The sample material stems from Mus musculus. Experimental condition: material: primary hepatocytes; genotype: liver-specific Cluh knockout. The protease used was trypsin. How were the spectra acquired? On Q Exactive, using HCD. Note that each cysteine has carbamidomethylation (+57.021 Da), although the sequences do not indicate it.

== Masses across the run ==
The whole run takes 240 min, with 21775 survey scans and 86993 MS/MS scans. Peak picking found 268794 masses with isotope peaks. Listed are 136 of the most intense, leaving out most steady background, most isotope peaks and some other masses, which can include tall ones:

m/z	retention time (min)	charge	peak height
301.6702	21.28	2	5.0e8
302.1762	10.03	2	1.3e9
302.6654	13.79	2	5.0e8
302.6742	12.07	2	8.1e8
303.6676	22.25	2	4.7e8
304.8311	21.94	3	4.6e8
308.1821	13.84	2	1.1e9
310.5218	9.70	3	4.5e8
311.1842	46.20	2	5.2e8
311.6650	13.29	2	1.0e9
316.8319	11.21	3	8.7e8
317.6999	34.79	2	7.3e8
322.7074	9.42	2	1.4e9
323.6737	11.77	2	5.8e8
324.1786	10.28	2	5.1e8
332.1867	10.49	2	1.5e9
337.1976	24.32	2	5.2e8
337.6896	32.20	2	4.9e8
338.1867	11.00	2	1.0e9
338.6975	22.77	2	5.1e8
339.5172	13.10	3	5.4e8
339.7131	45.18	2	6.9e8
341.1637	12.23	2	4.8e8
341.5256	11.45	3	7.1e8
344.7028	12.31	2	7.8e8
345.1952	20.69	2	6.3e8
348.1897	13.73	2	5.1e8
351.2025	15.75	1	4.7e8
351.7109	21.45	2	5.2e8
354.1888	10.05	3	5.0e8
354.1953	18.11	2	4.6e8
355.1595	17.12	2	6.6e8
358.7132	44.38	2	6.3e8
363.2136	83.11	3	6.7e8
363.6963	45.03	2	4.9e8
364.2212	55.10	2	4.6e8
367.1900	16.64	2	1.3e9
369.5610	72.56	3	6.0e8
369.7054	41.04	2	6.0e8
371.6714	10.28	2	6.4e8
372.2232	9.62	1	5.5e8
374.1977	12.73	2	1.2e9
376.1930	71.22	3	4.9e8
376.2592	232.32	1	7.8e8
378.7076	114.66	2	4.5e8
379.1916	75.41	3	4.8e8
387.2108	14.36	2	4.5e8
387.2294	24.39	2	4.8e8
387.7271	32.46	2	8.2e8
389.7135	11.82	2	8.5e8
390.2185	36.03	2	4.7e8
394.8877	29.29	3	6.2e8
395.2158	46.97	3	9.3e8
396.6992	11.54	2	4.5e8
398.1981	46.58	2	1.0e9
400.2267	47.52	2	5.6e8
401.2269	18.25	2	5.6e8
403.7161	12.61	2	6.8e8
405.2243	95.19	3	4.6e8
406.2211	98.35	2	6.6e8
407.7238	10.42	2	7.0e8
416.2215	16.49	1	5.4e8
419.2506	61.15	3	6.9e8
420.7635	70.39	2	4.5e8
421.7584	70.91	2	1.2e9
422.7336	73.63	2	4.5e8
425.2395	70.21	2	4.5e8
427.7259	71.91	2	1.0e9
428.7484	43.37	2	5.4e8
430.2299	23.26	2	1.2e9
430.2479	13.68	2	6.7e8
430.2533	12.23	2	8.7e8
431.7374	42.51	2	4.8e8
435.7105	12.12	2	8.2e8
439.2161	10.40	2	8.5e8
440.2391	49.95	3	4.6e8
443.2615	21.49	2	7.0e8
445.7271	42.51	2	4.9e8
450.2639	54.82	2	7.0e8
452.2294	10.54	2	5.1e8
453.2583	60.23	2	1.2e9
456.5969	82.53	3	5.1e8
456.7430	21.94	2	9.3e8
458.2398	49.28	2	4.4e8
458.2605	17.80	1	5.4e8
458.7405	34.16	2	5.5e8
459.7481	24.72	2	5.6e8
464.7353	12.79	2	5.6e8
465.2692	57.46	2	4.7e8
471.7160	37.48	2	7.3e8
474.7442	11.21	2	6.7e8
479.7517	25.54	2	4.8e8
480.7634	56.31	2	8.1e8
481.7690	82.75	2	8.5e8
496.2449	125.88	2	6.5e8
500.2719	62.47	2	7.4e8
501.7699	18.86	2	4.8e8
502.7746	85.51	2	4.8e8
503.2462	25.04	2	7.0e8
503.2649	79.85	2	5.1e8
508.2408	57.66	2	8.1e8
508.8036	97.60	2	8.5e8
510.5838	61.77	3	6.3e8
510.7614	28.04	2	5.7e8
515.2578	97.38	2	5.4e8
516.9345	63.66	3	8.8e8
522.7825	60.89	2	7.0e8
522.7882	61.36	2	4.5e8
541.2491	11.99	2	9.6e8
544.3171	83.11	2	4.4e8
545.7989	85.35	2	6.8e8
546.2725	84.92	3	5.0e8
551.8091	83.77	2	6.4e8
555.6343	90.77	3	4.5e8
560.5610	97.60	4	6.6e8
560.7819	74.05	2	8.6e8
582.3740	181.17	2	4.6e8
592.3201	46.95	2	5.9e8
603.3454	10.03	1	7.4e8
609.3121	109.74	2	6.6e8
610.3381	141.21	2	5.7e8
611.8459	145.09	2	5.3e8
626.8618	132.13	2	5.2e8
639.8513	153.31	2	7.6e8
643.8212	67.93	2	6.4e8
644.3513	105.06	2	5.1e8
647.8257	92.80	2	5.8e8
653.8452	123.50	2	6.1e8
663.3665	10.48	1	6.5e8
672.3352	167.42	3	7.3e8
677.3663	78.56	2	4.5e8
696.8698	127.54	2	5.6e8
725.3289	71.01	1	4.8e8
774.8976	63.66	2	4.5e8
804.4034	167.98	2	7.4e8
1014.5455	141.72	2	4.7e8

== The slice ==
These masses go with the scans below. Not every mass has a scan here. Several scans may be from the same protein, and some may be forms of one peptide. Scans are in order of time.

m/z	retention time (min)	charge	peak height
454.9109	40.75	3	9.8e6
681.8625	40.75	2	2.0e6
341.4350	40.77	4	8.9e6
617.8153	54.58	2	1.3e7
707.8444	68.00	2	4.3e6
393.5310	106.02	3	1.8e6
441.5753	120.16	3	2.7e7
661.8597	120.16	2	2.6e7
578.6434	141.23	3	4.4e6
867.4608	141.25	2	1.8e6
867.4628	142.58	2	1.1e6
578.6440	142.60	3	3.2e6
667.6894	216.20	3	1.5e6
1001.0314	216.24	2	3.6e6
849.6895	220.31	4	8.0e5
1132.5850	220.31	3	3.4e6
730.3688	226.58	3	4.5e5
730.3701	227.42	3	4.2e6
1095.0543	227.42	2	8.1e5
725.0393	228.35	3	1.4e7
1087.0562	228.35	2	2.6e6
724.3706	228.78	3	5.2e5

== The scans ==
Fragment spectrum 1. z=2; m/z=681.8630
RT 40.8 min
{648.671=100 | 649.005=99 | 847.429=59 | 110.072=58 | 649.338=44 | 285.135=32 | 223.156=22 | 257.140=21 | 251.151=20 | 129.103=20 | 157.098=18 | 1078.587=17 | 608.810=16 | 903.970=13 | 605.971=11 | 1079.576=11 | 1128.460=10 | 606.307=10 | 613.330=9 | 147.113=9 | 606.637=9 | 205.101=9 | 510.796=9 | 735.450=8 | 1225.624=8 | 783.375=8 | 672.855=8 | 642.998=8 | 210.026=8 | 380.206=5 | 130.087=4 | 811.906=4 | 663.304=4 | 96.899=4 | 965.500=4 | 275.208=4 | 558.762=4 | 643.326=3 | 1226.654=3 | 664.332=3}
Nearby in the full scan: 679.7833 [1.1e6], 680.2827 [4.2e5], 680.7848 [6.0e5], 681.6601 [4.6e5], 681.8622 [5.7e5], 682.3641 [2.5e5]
Proposed peptide: HFLDDKGQFKK (0.99)
Annotated peaks:
{648.671=100 (?) | 649.005=99 (?) | 847.429=59 (?) | 110.072=58 (imm. H) | 649.338=44 (?) | 285.135=32 (b2) | 223.156=22 (?) | 257.140=21 (a2) | 251.151=20 (?) | 129.103=20 (y1-H2O) | 157.098=18 (?) | 1078.587=17 (y9) | 608.810=16 (b10++) | 903.970=13 (?) | 605.971=11 (?) | 1079.576=11 (?) | 1128.460=10 (?) | 606.307=10 (?) | 613.330=9 (y10++) | 147.113=9 (y1) | 606.637=9 (?) | 205.101=9 (?) | 510.796=9 (?) | 735.450=8 (y6) | 1225.624=8 (?) | 783.375=8 (?) | 672.855=8 (prec-H2O++) | 642.998=8 (?) | 210.026=8 (?) | 380.206=5 (b3-H2O) | 130.087=4 (y1-NH3) | 811.906=4 (?) | 663.304=4 (?) | 96.899=4 (?) | 965.500=4 (y8) | 275.208=4 (y2) | 558.762=4 (?) | 643.326=3 (?) | 1226.654=3 (?) | 664.332=3 (?)}

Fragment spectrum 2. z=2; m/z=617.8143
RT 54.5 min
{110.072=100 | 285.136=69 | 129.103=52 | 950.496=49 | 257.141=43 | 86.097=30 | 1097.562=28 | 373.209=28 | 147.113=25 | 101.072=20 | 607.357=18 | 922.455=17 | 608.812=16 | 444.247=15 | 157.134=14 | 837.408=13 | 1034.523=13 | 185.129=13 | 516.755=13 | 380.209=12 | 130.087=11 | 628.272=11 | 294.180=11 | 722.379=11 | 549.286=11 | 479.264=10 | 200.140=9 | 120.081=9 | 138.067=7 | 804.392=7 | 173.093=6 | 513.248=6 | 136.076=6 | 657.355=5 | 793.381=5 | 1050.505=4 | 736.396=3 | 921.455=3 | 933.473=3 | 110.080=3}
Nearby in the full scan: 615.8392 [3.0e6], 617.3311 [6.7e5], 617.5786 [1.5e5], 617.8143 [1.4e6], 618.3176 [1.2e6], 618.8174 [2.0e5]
Compared with scan 1, this peptide measures about 128.10 Da lighter. The peaks in common include that scan's b2 and y1. Moved by the same mass, divided by the ion's charge: that scan's y6 to 607.357 (y5 here), y8 to 837.408 (y7 here), y9 to 950.496 (y8 here), y10++ to 549.286 (y9++ here).
Proposed peptide: HFLDDKGQFK (0.99)
Annotated peaks:
{110.072=100 (imm. H) | 285.136=69 (b2) | 129.103=52 (y1-H2O) | 950.496=49 (y8) | 257.141=43 (a2) | 86.097=30 (imm. L/I) | 1097.562=28 (y9) | 373.209=28 (?) | 147.113=25 (y1) | 101.072=20 (imm. Q) | 607.357=18 (y5) | 922.455=17 (?) | 608.812=16 (prec-H2O++) | 444.247=15 (?) | 157.134=14 (?) | 837.408=13 (y7) | 1034.523=13 (?) | 185.129=13 (?) | 516.755=13 (?) | 380.209=12 (b3-H2O) | 130.087=11 (y1-NH3) | 628.272=11 (b5) | 294.180=11 (y2) | 722.379=11 (y6) | 549.286=11 (y9++) | 479.264=10 (y4) | 200.140=9 (?) | 120.081=9 (imm. F) | 138.067=7 (?) | 804.392=7 (?) | 173.093=6 (?) | 513.248=6 (b4) | 136.076=6 (?) | 657.355=5 (?) | 793.381=5 (?) | 1050.505=4 (?) | 736.396=3 (?) | 921.455=3 (?) | 933.473=3 (y8-NH3) | 110.080=3 (?)}

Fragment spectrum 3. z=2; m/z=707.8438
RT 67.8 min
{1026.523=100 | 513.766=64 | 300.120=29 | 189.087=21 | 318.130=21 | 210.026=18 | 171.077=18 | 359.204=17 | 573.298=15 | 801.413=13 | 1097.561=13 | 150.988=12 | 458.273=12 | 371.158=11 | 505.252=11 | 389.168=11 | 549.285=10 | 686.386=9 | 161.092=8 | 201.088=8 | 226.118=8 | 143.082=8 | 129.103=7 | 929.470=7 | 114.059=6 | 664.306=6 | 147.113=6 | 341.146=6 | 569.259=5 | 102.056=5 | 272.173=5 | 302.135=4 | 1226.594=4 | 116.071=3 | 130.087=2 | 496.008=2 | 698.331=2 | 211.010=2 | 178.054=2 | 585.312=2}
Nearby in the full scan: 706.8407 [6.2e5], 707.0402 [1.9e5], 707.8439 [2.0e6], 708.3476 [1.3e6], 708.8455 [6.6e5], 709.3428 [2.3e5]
Proposed peptide: STQ[+0.9840]APQDIDVSPR (0.99)
Annotated peaks:
{1026.523=100 (y9) | 513.766=64 (y9++) | 300.120=29 (b3-H2O) | 189.087=21 (b2) | 318.130=21 (b3) | 210.026=18 (?) | 171.077=18 (b2-H2O) | 359.204=17 (y3) | 573.298=15 (y5) | 801.413=13 (y7) | 1097.561=13 (y10) | 150.988=12 (?) | 458.273=12 (y4) | 371.158=11 (b4-H2O) | 505.252=11 (y9-NH3++) | 389.168=11 (b4) | 549.285=10 (y10++) | 686.386=9 (y6) | 161.092=8 (a2) | 201.088=8 (internal Q[+0.9840]A) | 226.118=8 (internal PQ) | 143.082=8 (?) | 129.103=7 (?) | 929.470=7 (y8) | 114.059=6 (?) | 664.306=6 (?) | 147.113=6 (?) | 341.146=6 (internal PQD) | 569.259=5 (internal PQDID) | 102.056=5 (?) | 272.173=5 (y2) | 302.135=4 (internal TQ[+0.9840]A) | 1226.594=4 (y11) | 116.071=3 (?) | 130.087=2 (?) | 496.008=2 (?) | 698.331=2 (?) | 211.010=2 (?) | 178.054=2 (?) | 585.312=2 (?)}

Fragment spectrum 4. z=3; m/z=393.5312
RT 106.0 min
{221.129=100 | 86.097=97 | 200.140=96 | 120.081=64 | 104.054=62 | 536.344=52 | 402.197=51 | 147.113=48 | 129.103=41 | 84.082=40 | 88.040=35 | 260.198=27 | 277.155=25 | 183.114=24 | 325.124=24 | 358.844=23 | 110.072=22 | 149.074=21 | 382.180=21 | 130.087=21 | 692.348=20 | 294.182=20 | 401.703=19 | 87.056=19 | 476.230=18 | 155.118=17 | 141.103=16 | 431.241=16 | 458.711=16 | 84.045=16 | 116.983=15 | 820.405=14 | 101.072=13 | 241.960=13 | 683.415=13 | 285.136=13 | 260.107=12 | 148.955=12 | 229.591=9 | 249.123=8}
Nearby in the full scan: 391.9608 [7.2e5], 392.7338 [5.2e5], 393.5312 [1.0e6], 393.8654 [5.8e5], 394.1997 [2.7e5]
Proposed peptide: NIMQNFHFK (0.99)
Annotated peaks:
{221.129=100 (?) | 86.097=97 (imm. L/I) | 200.140=96 (a2) | 120.081=64 (imm. F) | 104.054=62 (imm. M) | 536.344=52 (?) | 402.197=51 (y6-NH3++) | 147.113=48 (y1) | 129.103=41 (y1-H2O) | 84.082=40 (imm. K-NH3) | 88.040=35 (?) | 260.198=27 (?) | 277.155=25 (y2-NH3) | 183.114=24 (?) | 325.124=24 (?) | 358.844=23 (?) | 110.072=22 (imm. H) | 149.074=21 (?) | 382.180=21 (?) | 130.087=21 (y1-NH3) | 692.348=20 (y5) | 294.182=20 (y2) | 401.703=19 (?) | 87.056=19 (a1) | 476.230=18 (y7++) | 155.118=17 (?) | 141.103=16 (?) | 431.241=16 (y3) | 458.711=16 (?) | 84.045=16 (imm. Q-NH3) | 116.983=15 (?) | 820.405=14 (y6) | 101.072=13 (imm. Q) | 241.960=13 (?) | 683.415=13 (?) | 285.136=13 (internal FH) | 260.107=12 (internal MQ) | 148.955=12 (?) | 229.591=9 (?) | 249.123=8 (?)}

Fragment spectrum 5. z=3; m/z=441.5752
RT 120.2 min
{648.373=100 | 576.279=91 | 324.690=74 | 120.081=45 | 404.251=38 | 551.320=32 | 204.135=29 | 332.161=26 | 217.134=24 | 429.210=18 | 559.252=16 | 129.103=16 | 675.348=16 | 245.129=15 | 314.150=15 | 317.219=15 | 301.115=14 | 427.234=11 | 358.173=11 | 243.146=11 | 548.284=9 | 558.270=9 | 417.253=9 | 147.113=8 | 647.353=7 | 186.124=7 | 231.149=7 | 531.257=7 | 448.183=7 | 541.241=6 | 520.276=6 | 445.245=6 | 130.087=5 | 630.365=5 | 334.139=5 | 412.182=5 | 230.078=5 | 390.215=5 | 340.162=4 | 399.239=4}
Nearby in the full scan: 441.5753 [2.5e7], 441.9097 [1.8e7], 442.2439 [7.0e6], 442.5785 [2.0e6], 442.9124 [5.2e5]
Proposed peptide: KNDAFVPFSIGK (0.99)
Annotated peaks:
{648.373=100 (y6) | 576.279=91 (b5) | 324.690=74 (y6++) | 120.081=45 (imm. F) | 404.251=38 (y4) | 551.320=32 (y5) | 204.135=29 (y2) | 332.161=26 (internal PFS) | 217.134=24 (internal PF-CO) | 429.210=18 (b4) | 559.252=16 (b5-NH3) | 129.103=16 (y1-H2O) | 675.348=16 (b6) | 245.129=15 (internal PF) | 314.150=15 (internal PFS-H2O) | 317.219=15 (y3) | 301.115=14 (internal NDA) | 427.234=11 (?) | 358.173=11 (b3) | 243.146=11 (b2) | 548.284=9 (a5) | 558.270=9 (b5-H2O) | 417.253=9 (?) | 147.113=8 (y1) | 647.353=7 (a6) | 186.124=7 (y2-H2O) | 231.149=7 (?) | 531.257=7 (?) | 448.183=7 (internal NDAF) | 541.241=6 (?) | 520.276=6 (?) | 445.245=6 (internal PFSI) | 130.087=5 (y1-NH3) | 630.365=5 (y6-H2O) | 334.139=5 (internal DAF) | 412.182=5 (b4-NH3) | 230.078=5 (internal ND) | 390.215=5 (?) | 340.162=4 (b3-H2O) | 399.239=4 (?)}

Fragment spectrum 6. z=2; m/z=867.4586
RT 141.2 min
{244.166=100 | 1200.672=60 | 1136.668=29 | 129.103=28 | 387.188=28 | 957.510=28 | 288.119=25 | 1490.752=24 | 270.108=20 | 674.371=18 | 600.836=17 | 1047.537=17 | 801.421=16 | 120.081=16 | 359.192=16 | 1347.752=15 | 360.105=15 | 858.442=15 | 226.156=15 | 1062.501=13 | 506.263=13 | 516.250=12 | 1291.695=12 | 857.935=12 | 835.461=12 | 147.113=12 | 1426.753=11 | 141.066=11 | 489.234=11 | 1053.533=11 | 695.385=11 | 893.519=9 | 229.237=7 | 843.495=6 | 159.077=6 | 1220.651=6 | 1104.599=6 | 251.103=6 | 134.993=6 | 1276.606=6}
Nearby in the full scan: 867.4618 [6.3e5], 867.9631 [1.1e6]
Proposed peptide: GTEVFPM[+15.9949]LGSVLKDPK (0.99)
Annotated peaks:
{244.166=100 (y2) | 1200.672=60 (y11) | 1136.668=29 (y11-CH4SO) | 129.103=28 (y1-H2O) | 387.188=28 (b4) | 957.510=28 (?) | 288.119=25 (b3) | 1490.752=24 (b14) | 270.108=20 (b3-H2O) | 674.371=18 (y12++) | 600.836=17 (y11++) | 1047.537=17 (?) | 801.421=16 (?) | 120.081=16 (imm. F) | 359.192=16 (y3) | 1347.752=15 (?) | 360.105=15 (?) | 858.442=15 (?) | 226.156=15 (y2-H2O) | 1062.501=13 (?) | 506.263=13 (?) | 516.250=12 (b5-H2O) | 1291.695=12 (?) | 857.935=12 (?) | 835.461=12 (prec-CH4SO++) | 147.113=12 (y1) | 1426.753=11 (b14-CH4SO) | 141.066=11 (b2-H2O) | 489.234=11 (?) | 1053.533=11 (?) | 695.385=11 (?) | 893.519=9 (?) | 229.237=7 (?) | 843.495=6 (y8) | 159.077=6 (b2) | 1220.651=6 (?) | 1104.599=6 (?) | 251.103=6 (?) | 134.993=6 (?) | 1276.606=6 (?)}

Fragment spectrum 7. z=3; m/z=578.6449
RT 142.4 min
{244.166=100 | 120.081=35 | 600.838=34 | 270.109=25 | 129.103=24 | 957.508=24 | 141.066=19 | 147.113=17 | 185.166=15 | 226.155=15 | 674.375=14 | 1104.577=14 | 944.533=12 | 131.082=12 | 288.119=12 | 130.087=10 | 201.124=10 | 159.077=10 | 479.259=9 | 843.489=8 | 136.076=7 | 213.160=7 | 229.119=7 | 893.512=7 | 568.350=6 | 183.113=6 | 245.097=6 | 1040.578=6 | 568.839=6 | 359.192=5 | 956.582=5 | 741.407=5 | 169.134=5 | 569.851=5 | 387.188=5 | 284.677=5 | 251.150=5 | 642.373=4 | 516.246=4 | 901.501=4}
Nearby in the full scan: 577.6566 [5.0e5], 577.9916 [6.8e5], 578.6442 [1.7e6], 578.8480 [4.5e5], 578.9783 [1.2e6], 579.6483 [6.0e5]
The same neutral mass as scan 6, in a different charge state. Recurring here: scan 6's b3, b4, y1, y2, y3, y8, y11++ and y12++.
Proposed peptide: GTEVFPM[+15.9949]LGSVLKDPK (0.99)
Annotated peaks:
{244.166=100 (y2) | 120.081=35 (imm. F) | 600.838=34 (y11++) | 270.109=25 (b3-H2O) | 129.103=24 (y1-H2O) | 957.508=24 (?) | 141.066=19 (b2-H2O) | 147.113=17 (y1) | 185.166=15 (internal VL-CO) | 226.155=15 (y2-H2O) | 674.375=14 (y12++) | 1104.577=14 (?) | 944.533=12 (?) | 131.082=12 (a2) | 288.119=12 (b3) | 130.087=10 (y1-NH3) | 201.124=10 (internal EV-CO) | 159.077=10 (b2) | 479.259=9 (?) | 843.489=8 (y8) | 136.076=7 (?) | 213.160=7 (internal VL) | 229.119=7 (internal EV) | 893.512=7 (?) | 568.350=6 (?) | 183.113=6 (?) | 245.097=6 (internal PM[+15.9949]) | 1040.578=6 (?) | 568.839=6 (y11-CH4SO++) | 359.192=5 (y3) | 956.582=5 (y9) | 741.407=5 (?) | 169.134=5 (?) | 569.851=5 (?) | 387.188=5 (b4) | 284.677=5 (?) | 251.150=5 (?) | 642.373=4 (y12-CH4SO++) | 516.246=4 (b5-H2O) | 901.501=4 (?)}

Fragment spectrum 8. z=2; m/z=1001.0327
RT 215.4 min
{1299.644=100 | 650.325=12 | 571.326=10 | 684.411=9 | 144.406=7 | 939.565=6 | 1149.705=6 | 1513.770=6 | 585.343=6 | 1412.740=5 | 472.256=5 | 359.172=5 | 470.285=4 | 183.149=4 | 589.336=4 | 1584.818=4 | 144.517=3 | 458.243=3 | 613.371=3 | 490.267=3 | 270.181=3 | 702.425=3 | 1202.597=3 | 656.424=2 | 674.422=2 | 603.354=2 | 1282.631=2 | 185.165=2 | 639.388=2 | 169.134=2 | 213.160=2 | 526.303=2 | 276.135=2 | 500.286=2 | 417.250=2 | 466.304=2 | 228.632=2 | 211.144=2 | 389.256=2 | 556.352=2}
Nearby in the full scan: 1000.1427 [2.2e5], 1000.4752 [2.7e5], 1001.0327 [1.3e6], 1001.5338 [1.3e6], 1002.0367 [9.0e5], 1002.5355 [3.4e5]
Proposed peptide: LVGFATIPPTYTMSFLSR (0.90)
Annotated peaks:
{1299.644=100 (y11) | 650.325=12 (y11++) | 571.326=10 (b6-H2O) | 684.411=9 (b7-H2O) | 144.406=7 (?) | 939.565=6 (?) | 1149.705=6 (?) | 1513.770=6 (y13) | 585.343=6 (?) | 1412.740=5 (y12) | 472.256=5 (?) | 359.172=5 (?) | 470.285=4 (?) | 183.149=4 (internal IP-CO) | 589.336=4 (b6) | 1584.818=4 (y14) | 144.517=3 (?) | 458.243=3 (?) | 613.371=3 (?) | 490.267=3 (?) | 270.181=3 (b3) | 702.425=3 (b7) | 1202.597=3 (y10) | 656.424=2 (?) | 674.422=2 (a7) | 603.354=2 (?) | 1282.631=2 (?) | 185.165=2 (a2) | 639.388=2 (?) | 169.134=2 (?) | 213.160=2 (b2) | 526.303=2 (?) | 276.135=2 (internal GFA) | 500.286=2 (?) | 417.250=2 (b4) | 466.304=2 (?) | 228.632=2 (?) | 211.144=2 (internal IP) | 389.256=2 (a4) | 556.352=2 (?)}

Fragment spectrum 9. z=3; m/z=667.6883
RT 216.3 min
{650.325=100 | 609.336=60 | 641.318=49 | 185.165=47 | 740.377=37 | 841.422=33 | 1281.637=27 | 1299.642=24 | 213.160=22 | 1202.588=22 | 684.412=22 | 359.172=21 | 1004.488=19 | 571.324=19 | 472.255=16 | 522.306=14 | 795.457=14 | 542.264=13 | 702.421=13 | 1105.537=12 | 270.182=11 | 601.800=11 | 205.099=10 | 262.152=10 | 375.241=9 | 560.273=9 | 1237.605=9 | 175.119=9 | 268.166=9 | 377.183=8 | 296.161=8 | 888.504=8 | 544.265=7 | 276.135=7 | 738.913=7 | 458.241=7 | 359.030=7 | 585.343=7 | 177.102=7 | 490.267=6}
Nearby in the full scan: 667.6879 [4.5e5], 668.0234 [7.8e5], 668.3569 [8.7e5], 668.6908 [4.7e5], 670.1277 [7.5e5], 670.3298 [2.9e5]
Same neutral mass as scan 8, at another charge. Shared peaks include that scan's b2, b3, b7, y10, y11 and y11++.
Proposed peptide: LVGFATIPPTYTMSFLSR (0.99)
Annotated peaks:
{650.325=100 (y11++) | 609.336=60 (y5) | 641.318=49 (y11-H2O++) | 185.165=47 (a2) | 740.377=37 (y6) | 841.422=33 (y7) | 1281.637=27 (y11-H2O) | 1299.642=24 (y11) | 213.160=22 (b2) | 1202.588=22 (y10) | 684.412=22 (b7-H2O) | 359.172=21 (?) | 1004.488=19 (y8) | 571.324=19 (b6-H2O) | 472.255=16 (?) | 522.306=14 (y4) | 795.457=14 (?) | 542.264=13 (?) | 702.421=13 (b7) | 1105.537=12 (y9) | 270.182=11 (b3) | 601.800=11 (y10++) | 205.099=10 (internal GF) | 262.152=10 (y2) | 375.241=9 (?) | 560.273=9 (internal PPTYT) | 1237.605=9 (?) | 175.119=9 (y1) | 268.166=9 (?) | 377.183=8 (internal GFAT) | 296.161=8 (internal PPT) | 888.504=8 (?) | 544.265=7 (y9-H2O++) | 276.135=7 (internal GFA) | 738.913=7 (?) | 458.241=7 (?) | 359.030=7 (?) | 585.343=7 (?) | 177.102=7 (internal GF-CO) | 490.267=6 (?)}

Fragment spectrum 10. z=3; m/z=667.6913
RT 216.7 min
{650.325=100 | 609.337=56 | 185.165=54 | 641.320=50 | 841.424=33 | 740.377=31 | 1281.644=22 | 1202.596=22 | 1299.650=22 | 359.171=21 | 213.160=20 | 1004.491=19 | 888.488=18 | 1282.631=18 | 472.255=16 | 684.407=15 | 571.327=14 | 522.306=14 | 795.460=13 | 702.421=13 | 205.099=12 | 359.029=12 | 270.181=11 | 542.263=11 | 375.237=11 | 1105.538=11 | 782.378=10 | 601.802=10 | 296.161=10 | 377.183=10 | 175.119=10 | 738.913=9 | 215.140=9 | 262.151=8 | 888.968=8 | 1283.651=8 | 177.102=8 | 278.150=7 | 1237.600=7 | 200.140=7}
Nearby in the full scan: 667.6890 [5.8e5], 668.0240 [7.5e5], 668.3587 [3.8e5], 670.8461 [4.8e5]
The same neutral mass as scan 8, in a different charge state. Shared peaks include scan 8's b2, b3, b7, y10, y11 and y11++.
Proposed peptide: LVGFATIPPTYTMSFLSR (0.99)
Annotated peaks:
{650.325=100 (y11++) | 609.337=56 (y5) | 185.165=54 (a2) | 641.320=50 (y11-H2O++) | 841.424=33 (y7) | 740.377=31 (y6) | 1281.644=22 (y11-H2O) | 1202.596=22 (y10) | 1299.650=22 (y11) | 359.171=21 (?) | 213.160=20 (b2) | 1004.491=19 (y8) | 888.488=18 (?) | 1282.631=18 (y11-NH3) | 472.255=16 (?) | 684.407=15 (b7-H2O) | 571.327=14 (b6-H2O) | 522.306=14 (y4) | 795.460=13 (?) | 702.421=13 (b7) | 205.099=12 (internal GF) | 359.029=12 (?) | 270.181=11 (b3) | 542.263=11 (?) | 375.237=11 (y3) | 1105.538=11 (y9) | 782.378=10 (?) | 601.802=10 (y10++) | 296.161=10 (internal PPT) | 377.183=10 (internal GFAT) | 175.119=10 (y1) | 738.913=9 (?) | 215.140=9 (internal TI) | 262.151=8 (y2) | 888.968=8 (?) | 1283.651=8 (?) | 177.102=8 (internal GF-CO) | 278.150=7 (internal PPT-H2O) | 1237.600=7 (?) | 200.140=7 (?)}

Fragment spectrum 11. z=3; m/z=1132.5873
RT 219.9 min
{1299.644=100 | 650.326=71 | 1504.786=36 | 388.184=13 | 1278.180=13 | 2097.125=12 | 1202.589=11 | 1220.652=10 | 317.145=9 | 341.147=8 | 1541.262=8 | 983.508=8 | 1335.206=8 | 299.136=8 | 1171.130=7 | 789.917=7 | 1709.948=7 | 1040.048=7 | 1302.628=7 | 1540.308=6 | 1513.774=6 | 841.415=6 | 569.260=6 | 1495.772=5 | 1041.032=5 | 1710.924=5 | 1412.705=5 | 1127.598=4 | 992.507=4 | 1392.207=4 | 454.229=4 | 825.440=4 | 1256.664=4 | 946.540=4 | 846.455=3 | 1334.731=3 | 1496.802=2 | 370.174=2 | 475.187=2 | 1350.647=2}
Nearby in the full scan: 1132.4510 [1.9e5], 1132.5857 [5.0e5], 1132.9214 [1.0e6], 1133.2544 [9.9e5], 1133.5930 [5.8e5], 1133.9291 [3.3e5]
Relative to scan 10, the neutral mass is about 1394.69 Da heavier. Shared peaks include that scan's y10, y11 and y11++. Moved by the same mass: scan 10's b7 to 2097.125 (b20 here).
Proposed peptide: STQAPQDIDVSPRLVGFATIPPTYTMSFLSR (0.90)
Annotated peaks:
{1299.644=100 (y11) | 650.326=71 (y11++) | 1504.786=36 (y27++) | 388.184=13 (b4) | 1278.180=13 (b24++) | 2097.125=12 (b20) | 1202.589=11 (y10) | 1220.652=10 (y22++) | 317.145=9 (b3) | 341.147=8 (internal PQD) | 1541.262=8 (?) | 983.508=8 (b19-H2O++) | 1335.206=8 (?) | 299.136=8 (b3-H2O) | 1171.130=7 (y21++) | 789.917=7 (?) | 1709.948=7 (?) | 1040.048=7 (b20-H2O++) | 1302.628=7 (?) | 1540.308=6 (y28++) | 1513.774=6 (y13) | 841.415=6 (b8) | 569.260=6 (internal PQDID) | 1495.772=5 (y13-H2O) | 1041.032=5 (?) | 1710.924=5 (?) | 1412.705=5 (y12) | 1127.598=4 (y20++) | 992.507=4 (b19++) | 1392.207=4 (y25++) | 454.229=4 (internal PQDI) | 825.440=4 (?) | 1256.664=4 (?) | 946.540=4 (?) | 846.455=3 (?) | 1334.731=3 (y24++) | 1496.802=2 (?) | 370.174=2 (b4-H2O) | 475.187=2 (?) | 1350.647=2 (?)}

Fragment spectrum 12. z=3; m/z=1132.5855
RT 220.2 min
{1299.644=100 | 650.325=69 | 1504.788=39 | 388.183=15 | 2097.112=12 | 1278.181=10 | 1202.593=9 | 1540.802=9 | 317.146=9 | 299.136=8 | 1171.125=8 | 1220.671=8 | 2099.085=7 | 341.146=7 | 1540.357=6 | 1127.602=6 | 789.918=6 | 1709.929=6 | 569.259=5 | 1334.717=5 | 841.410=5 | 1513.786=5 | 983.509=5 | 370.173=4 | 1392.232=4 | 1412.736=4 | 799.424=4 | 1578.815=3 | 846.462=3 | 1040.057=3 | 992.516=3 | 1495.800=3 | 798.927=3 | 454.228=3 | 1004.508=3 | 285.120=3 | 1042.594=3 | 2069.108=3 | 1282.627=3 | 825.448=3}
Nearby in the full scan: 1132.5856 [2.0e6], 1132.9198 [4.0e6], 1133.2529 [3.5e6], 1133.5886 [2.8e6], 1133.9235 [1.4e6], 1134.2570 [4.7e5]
The same precursor as scan 11 and at about the same time. Recurring here: that scan's y12, y13, y20++, y21++, y22++, y24++, y25++ and y27++.
Proposed peptide: STQAPQDIDVSPRLVGFATIPPTYTMSFLSR (0.90)
Annotated peaks:
{1299.644=100 (y11) | 650.325=69 (y11++) | 1504.788=39 (y27++) | 388.183=15 (b4) | 2097.112=12 (b20) | 1278.181=10 (b24++) | 1202.593=9 (y10) | 1540.802=9 (?) | 317.146=9 (b3) | 299.136=8 (b3-H2O) | 1171.125=8 (y21++) | 1220.671=8 (y22++) | 2099.085=7 (?) | 341.146=7 (internal PQD) | 1540.357=6 (?) | 1127.602=6 (y20++) | 789.918=6 (?) | 1709.929=6 (?) | 569.259=5 (internal PQDID) | 1334.717=5 (y24++) | 841.410=5 (b8) | 1513.786=5 (y13) | 983.509=5 (b19-H2O++) | 370.173=4 (b4-H2O) | 1392.232=4 (y25++) | 1412.736=4 (y12) | 799.424=4 (?) | 1578.815=3 (?) | 846.462=3 (?) | 1040.057=3 (b20-H2O++) | 992.516=3 (b19++) | 1495.800=3 (y27-H2O++) | 798.927=3 (?) | 454.228=3 (internal PQDI) | 1004.508=3 (?) | 285.120=3 (?) | 1042.594=3 (?) | 2069.108=3 (a20) | 1282.627=3 (y11-NH3) | 825.448=3 (?)}

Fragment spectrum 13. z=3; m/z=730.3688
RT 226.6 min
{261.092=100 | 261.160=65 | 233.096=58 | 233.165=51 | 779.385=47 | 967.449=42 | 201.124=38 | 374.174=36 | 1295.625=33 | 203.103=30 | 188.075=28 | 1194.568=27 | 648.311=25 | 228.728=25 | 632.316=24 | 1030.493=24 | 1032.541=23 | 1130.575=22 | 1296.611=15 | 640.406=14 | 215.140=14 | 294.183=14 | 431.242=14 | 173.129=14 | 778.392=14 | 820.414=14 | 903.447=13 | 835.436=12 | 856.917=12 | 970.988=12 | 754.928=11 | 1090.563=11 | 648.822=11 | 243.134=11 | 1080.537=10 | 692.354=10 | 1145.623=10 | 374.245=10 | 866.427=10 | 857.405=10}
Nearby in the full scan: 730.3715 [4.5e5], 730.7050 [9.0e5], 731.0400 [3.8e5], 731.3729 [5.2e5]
Relative to scan 4, the neutral mass is about 1010.51 Da heavier. Shared peaks include scan 4's y2, y3, y5 and y6.
Proposed peptide: MELFLFLTNIM[+15.9949]QNFHFK (0.99)
Annotated peaks:
{261.092=100 (b2) | 261.160=65 (internal LF) | 233.096=58 (a2) | 233.165=51 (internal LF-CO) | 779.385=47 (?) | 967.449=42 (y7) | 201.124=38 (?) | 374.174=36 (b3) | 1295.625=33 (y10) | 203.103=30 (?) | 188.075=28 (?) | 1194.568=27 (y9) | 648.311=25 (y10++) | 228.728=25 (?) | 632.316=24 (?) | 1030.493=24 (?) | 1032.541=23 (?) | 1130.575=22 (y9-CH4SO) | 1296.611=15 (?) | 640.406=14 (?) | 215.140=14 (internal LT) | 294.183=14 (y2) | 431.242=14 (y3) | 173.129=14 (?) | 778.392=14 (y12++) | 820.414=14 (y6) | 903.447=13 (y7-CH4SO) | 835.436=12 (?) | 856.917=12 (?) | 970.988=12 (?) | 754.928=11 (?) | 1090.563=11 (?) | 648.822=11 (?) | 243.134=11 (internal EL) | 1080.537=10 (y8) | 692.354=10 (y5) | 1145.623=10 (?) | 374.245=10 (internal LFL) | 866.427=10 (?) | 857.405=10 (?)}

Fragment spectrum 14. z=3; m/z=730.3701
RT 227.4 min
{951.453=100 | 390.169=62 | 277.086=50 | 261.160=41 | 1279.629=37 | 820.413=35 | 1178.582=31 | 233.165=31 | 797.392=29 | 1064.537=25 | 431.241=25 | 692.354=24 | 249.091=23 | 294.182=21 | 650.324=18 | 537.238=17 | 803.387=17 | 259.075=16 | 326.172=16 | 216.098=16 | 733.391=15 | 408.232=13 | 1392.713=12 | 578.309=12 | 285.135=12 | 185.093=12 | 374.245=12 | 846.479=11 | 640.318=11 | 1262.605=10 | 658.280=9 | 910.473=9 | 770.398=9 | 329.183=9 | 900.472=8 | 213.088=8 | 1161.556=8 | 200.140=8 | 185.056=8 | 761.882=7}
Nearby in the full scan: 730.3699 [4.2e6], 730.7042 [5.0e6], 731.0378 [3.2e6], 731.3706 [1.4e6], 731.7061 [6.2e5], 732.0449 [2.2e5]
Same precursor as scan 13. A modification may sit on another residue here, which would move the fragments between the two sites. Recurring here: that scan's y2, y3, y5 and y6.
Proposed peptide: M[+15.9949]ELFLFLTNIMQNFHFK (0.99)
Annotated peaks:
{951.453=100 (y7) | 390.169=62 (b3) | 277.086=50 (b2) | 261.160=41 (internal LF) | 1279.629=37 (y10) | 820.413=35 (y6) | 1178.582=31 (y9) | 233.165=31 (internal LF-CO) | 797.392=29 (b6) | 1064.537=25 (y8) | 431.241=25 (y3) | 692.354=24 (y5) | 249.091=23 (a2) | 294.182=21 (y2) | 650.324=18 (b5) | 537.238=17 (b4) | 803.387=17 (y6-NH3) | 259.075=16 (b2-H2O) | 326.172=16 (b3-CH4SO) | 216.098=16 (internal TN) | 733.391=15 (b6-CH4SO) | 408.232=13 (internal FLF) | 1392.713=12 (y11) | 578.309=12 (y4) | 285.135=12 (internal FH) | 185.093=12 (?) | 374.245=12 (internal LFL) | 846.479=11 (b7-CH4SO) | 640.318=11 (y10++) | 1262.605=10 (y10-NH3) | 658.280=9 (?) | 910.473=9 (b7) | 770.398=9 (y12++) | 329.183=9 (internal LTN) | 900.472=8 (y14++) | 213.088=8 (b2-CH4SO) | 1161.556=8 (y9-NH3) | 200.140=8 (?) | 185.056=8 (?) | 761.882=7 (y12-NH3++)}

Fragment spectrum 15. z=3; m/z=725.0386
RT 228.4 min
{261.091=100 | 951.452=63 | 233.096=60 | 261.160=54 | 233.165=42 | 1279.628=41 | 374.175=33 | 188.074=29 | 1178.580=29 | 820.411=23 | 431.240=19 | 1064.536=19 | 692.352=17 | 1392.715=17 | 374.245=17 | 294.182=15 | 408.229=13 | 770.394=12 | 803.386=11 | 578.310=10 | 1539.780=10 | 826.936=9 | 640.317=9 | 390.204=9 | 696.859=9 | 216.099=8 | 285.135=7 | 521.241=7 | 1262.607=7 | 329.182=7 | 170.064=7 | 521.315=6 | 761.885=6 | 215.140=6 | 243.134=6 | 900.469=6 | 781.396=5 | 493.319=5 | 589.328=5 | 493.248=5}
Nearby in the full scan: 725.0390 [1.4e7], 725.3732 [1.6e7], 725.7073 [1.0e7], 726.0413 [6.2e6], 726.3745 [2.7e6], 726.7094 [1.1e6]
Relative to scan 13, the neutral mass is about 15.99 Da lighter. The peaks in common include that scan's b2, b3, y2, y3, y5 and y6. Shifted by that mass, divided by the ion's charge: scan 13's y7 to 951.452, y8 to 1064.536, y9 to 1178.580, y10 to 1279.628, y10++ to 640.317.
Proposed peptide: MELFLFLTNIMQNFHFK (0.99)
Annotated peaks:
{261.091=100 (b2) | 951.452=63 (y7) | 233.096=60 (a2) | 261.160=54 (internal LF) | 233.165=42 (internal LF-CO) | 1279.628=41 (y10) | 374.175=33 (b3) | 188.074=29 (?) | 1178.580=29 (y9) | 820.411=23 (y6) | 431.240=19 (y3) | 1064.536=19 (y8) | 692.352=17 (y5) | 1392.715=17 (y11) | 374.245=17 (internal LFL) | 294.182=15 (y2) | 408.229=13 (internal FLF) | 770.394=12 (y12++) | 803.386=11 (y6-NH3) | 578.310=10 (y4) | 1539.780=10 (y12) | 826.936=9 (y13++) | 640.317=9 (y10++) | 390.204=9 (internal ELF) | 696.859=9 (y11++) | 216.099=8 (internal TN) | 285.135=7 (internal FH) | 521.241=7 (b4) | 1262.607=7 (y10-NH3) | 329.182=7 (internal LTN) | 170.064=7 (?) | 521.315=6 (internal LFLF) | 761.885=6 (y12-NH3++) | 215.140=6 (internal LT) | 243.134=6 (internal EL) | 900.469=6 (y14++) | 781.396=5 (b6) | 493.319=5 (?) | 589.328=5 (?) | 493.248=5 (a4)}

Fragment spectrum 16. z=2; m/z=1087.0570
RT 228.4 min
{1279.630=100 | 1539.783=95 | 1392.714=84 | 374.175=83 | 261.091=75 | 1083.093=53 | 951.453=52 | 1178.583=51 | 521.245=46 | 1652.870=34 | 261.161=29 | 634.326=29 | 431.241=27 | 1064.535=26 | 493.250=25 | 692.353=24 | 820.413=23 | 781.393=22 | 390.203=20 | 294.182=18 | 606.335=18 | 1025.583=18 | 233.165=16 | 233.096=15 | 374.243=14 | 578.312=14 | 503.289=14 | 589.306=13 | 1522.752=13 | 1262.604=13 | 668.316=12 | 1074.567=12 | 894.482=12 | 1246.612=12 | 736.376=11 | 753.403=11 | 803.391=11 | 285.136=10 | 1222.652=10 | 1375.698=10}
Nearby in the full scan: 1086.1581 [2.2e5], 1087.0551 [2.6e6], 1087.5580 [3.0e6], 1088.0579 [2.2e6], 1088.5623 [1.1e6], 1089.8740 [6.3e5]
The same neutral mass as scan 15, in a different charge state and at about the same time. Shared peaks include scan 15's y5, y6, y7, y8, y9, y10, y11 and y12.
Proposed peptide: MELFLFLTNIMQNFHFK (0.99)
Annotated peaks:
{1279.630=100 (y10) | 1539.783=95 (y12) | 1392.714=84 (y11) | 374.175=83 (b3) | 261.091=75 (b2) | 1083.093=53 (?) | 951.453=52 (y7) | 1178.583=51 (y9) | 521.245=46 (b4) | 1652.870=34 (y13) | 261.161=29 (internal LF) | 634.326=29 (b5) | 431.241=27 (y3) | 1064.535=26 (y8) | 493.250=25 (a4) | 692.353=24 (y5) | 820.413=23 (y6) | 781.393=22 (b6) | 390.203=20 (internal ELF) | 294.182=18 (y2) | 606.335=18 (a5) | 1025.583=18 (?) | 233.165=16 (internal LF-CO) | 233.096=15 (a2) | 374.243=14 (internal LFL) | 578.312=14 (y4) | 503.289=14 (internal ELFL) | 589.306=13 (?) | 1522.752=13 (y12-NH3) | 1262.604=13 (y10-NH3) | 668.316=12 (?) | 1074.567=12 (?) | 894.482=12 (b7) | 1246.612=12 (?) | 736.376=11 (?) | 753.403=11 (a6) | 803.391=11 (y6-NH3) | 285.136=10 (internal FH) | 1222.652=10 (b10) | 1375.698=10 (y11-NH3)}

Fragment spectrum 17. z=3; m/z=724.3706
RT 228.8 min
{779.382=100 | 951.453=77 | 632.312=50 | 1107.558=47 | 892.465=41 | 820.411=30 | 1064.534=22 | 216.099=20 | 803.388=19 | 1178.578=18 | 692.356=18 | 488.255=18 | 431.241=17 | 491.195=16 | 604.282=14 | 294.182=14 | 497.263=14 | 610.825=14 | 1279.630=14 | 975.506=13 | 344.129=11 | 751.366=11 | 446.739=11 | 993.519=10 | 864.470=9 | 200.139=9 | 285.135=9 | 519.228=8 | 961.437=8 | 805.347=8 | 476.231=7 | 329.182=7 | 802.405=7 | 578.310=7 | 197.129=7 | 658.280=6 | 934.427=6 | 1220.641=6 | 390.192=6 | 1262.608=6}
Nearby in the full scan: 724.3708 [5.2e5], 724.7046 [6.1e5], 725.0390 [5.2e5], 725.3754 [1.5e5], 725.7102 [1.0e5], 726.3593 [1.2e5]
Relative to scan 13, this peptide measures about 17.99 Da lighter. The peaks in common include that scan's y2, y3, y5 and y6.
Proposed peptide: M[+15.9949]E[-18.0106]LFLFLTNIMQNFHFK (0.85)
Annotated peaks:
{779.382=100 (b6) | 951.453=77 (y7) | 632.312=50 (b5) | 1107.558=47 (b9) | 892.465=41 (b7) | 820.411=30 (y6) | 1064.534=22 (y8) | 216.099=20 (internal TN) | 803.388=19 (y6-NH3) | 1178.578=18 (y9) | 692.356=18 (y5) | 488.255=18 (?) | 431.241=17 (y3) | 491.195=16 (?) | 604.282=14 (?) | 294.182=14 (y2) | 497.263=14 (?) | 610.825=14 (?) | 1279.630=14 (y10) | 975.506=13 (b8-H2O) | 344.129=11 (?) | 751.366=11 (?) | 446.739=11 (?) | 993.519=10 (b8) | 864.470=9 (a7) | 200.139=9 (?) | 285.135=9 (internal FH) | 519.228=8 (b4) | 961.437=8 (?) | 805.347=8 (?) | 476.231=7 (y7++) | 329.182=7 (internal LTN) | 802.405=7 (?) | 578.310=7 (y4) | 197.129=7 (?) | 658.280=6 (?) | 934.427=6 (y7-NH3) | 1220.641=6 (b10) | 390.192=6 (?) | 1262.608=6 (y10-NH3)}

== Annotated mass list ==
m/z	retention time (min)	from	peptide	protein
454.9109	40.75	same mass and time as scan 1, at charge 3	HFLDDKGQFKK	Cyp2a5 (or a close relative)
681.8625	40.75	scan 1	HFLDDKGQFKK	Cyp2a5 (or a close relative)
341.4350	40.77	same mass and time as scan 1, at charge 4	HFLDDKGQFKK	Cyp2a5 (or a close relative)
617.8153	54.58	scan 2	HFLDDKGQFK	Cyp2a5 (or a close relative)
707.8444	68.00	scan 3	STQ[+0.9840]APQDIDVSPR	Cyp2a5
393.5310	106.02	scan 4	NIMQNFHFK	Cyp2a5 (or a close relative)
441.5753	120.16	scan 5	KNDAFVPFSIGK	Cyp2a5
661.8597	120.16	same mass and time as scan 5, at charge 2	KNDAFVPFSIGK	Cyp2a5
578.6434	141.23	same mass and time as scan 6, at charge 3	GTEVFPM[+15.9949]LGSVLKDPK	Cyp2a5 (or a close relative)
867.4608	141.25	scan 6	GTEVFPM[+15.9949]LGSVLKDPK	Cyp2a5 (or a close relative)
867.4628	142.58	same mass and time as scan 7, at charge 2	GTEVFPM[+15.9949]LGSVLKDPK	Cyp2a5 (or a close relative)
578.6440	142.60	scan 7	GTEVFPM[+15.9949]LGSVLKDPK	Cyp2a5 (or a close relative)
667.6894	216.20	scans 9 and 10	LVGFATIPPTYTMSFLSR	Cyp2a5
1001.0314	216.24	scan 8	LVGFATIPPTYTMSFLSR	Cyp2a5
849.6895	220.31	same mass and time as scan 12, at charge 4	STQAPQDIDVSPRLVGFATIPPTYTMSFLSR	Cyp2a5
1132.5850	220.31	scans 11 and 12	STQAPQDIDVSPRLVGFATIPPTYTMSFLSR	Cyp2a5
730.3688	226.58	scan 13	MELFLFLTNIM[+15.9949]QNFHFK	Cyp2a5 (or a close relative)
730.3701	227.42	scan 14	M[+15.9949]ELFLFLTNIMQNFHFK	Cyp2a5 (or a close relative)
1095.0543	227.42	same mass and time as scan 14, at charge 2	M[+15.9949]ELFLFLTNIMQNFHFK	Cyp2a5 (or a close relative)
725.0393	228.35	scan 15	MELFLFLTNIMQNFHFK	Cyp2a5 (or a close relative)
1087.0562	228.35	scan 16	MELFLFLTNIMQNFHFK	Cyp2a5 (or a close relative)
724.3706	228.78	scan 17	M[+15.9949]E[-18.0106]LFLFLTNIMQNFHFK	Cyp2a5 (or a close relative)

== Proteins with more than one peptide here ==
- Scans 1, 2, 3, 4, 5, 6, 7, 8, 9, 10, 11, 12, 13, 14, 15, 16 and 17: 9 peptides of Cytochrome P450 2A5 (Cyp2a5, P20852). These scans cover residues 388-403, 415-436 and 447-494 of its 494 residues. 5 of the peptides could also come from a close relative.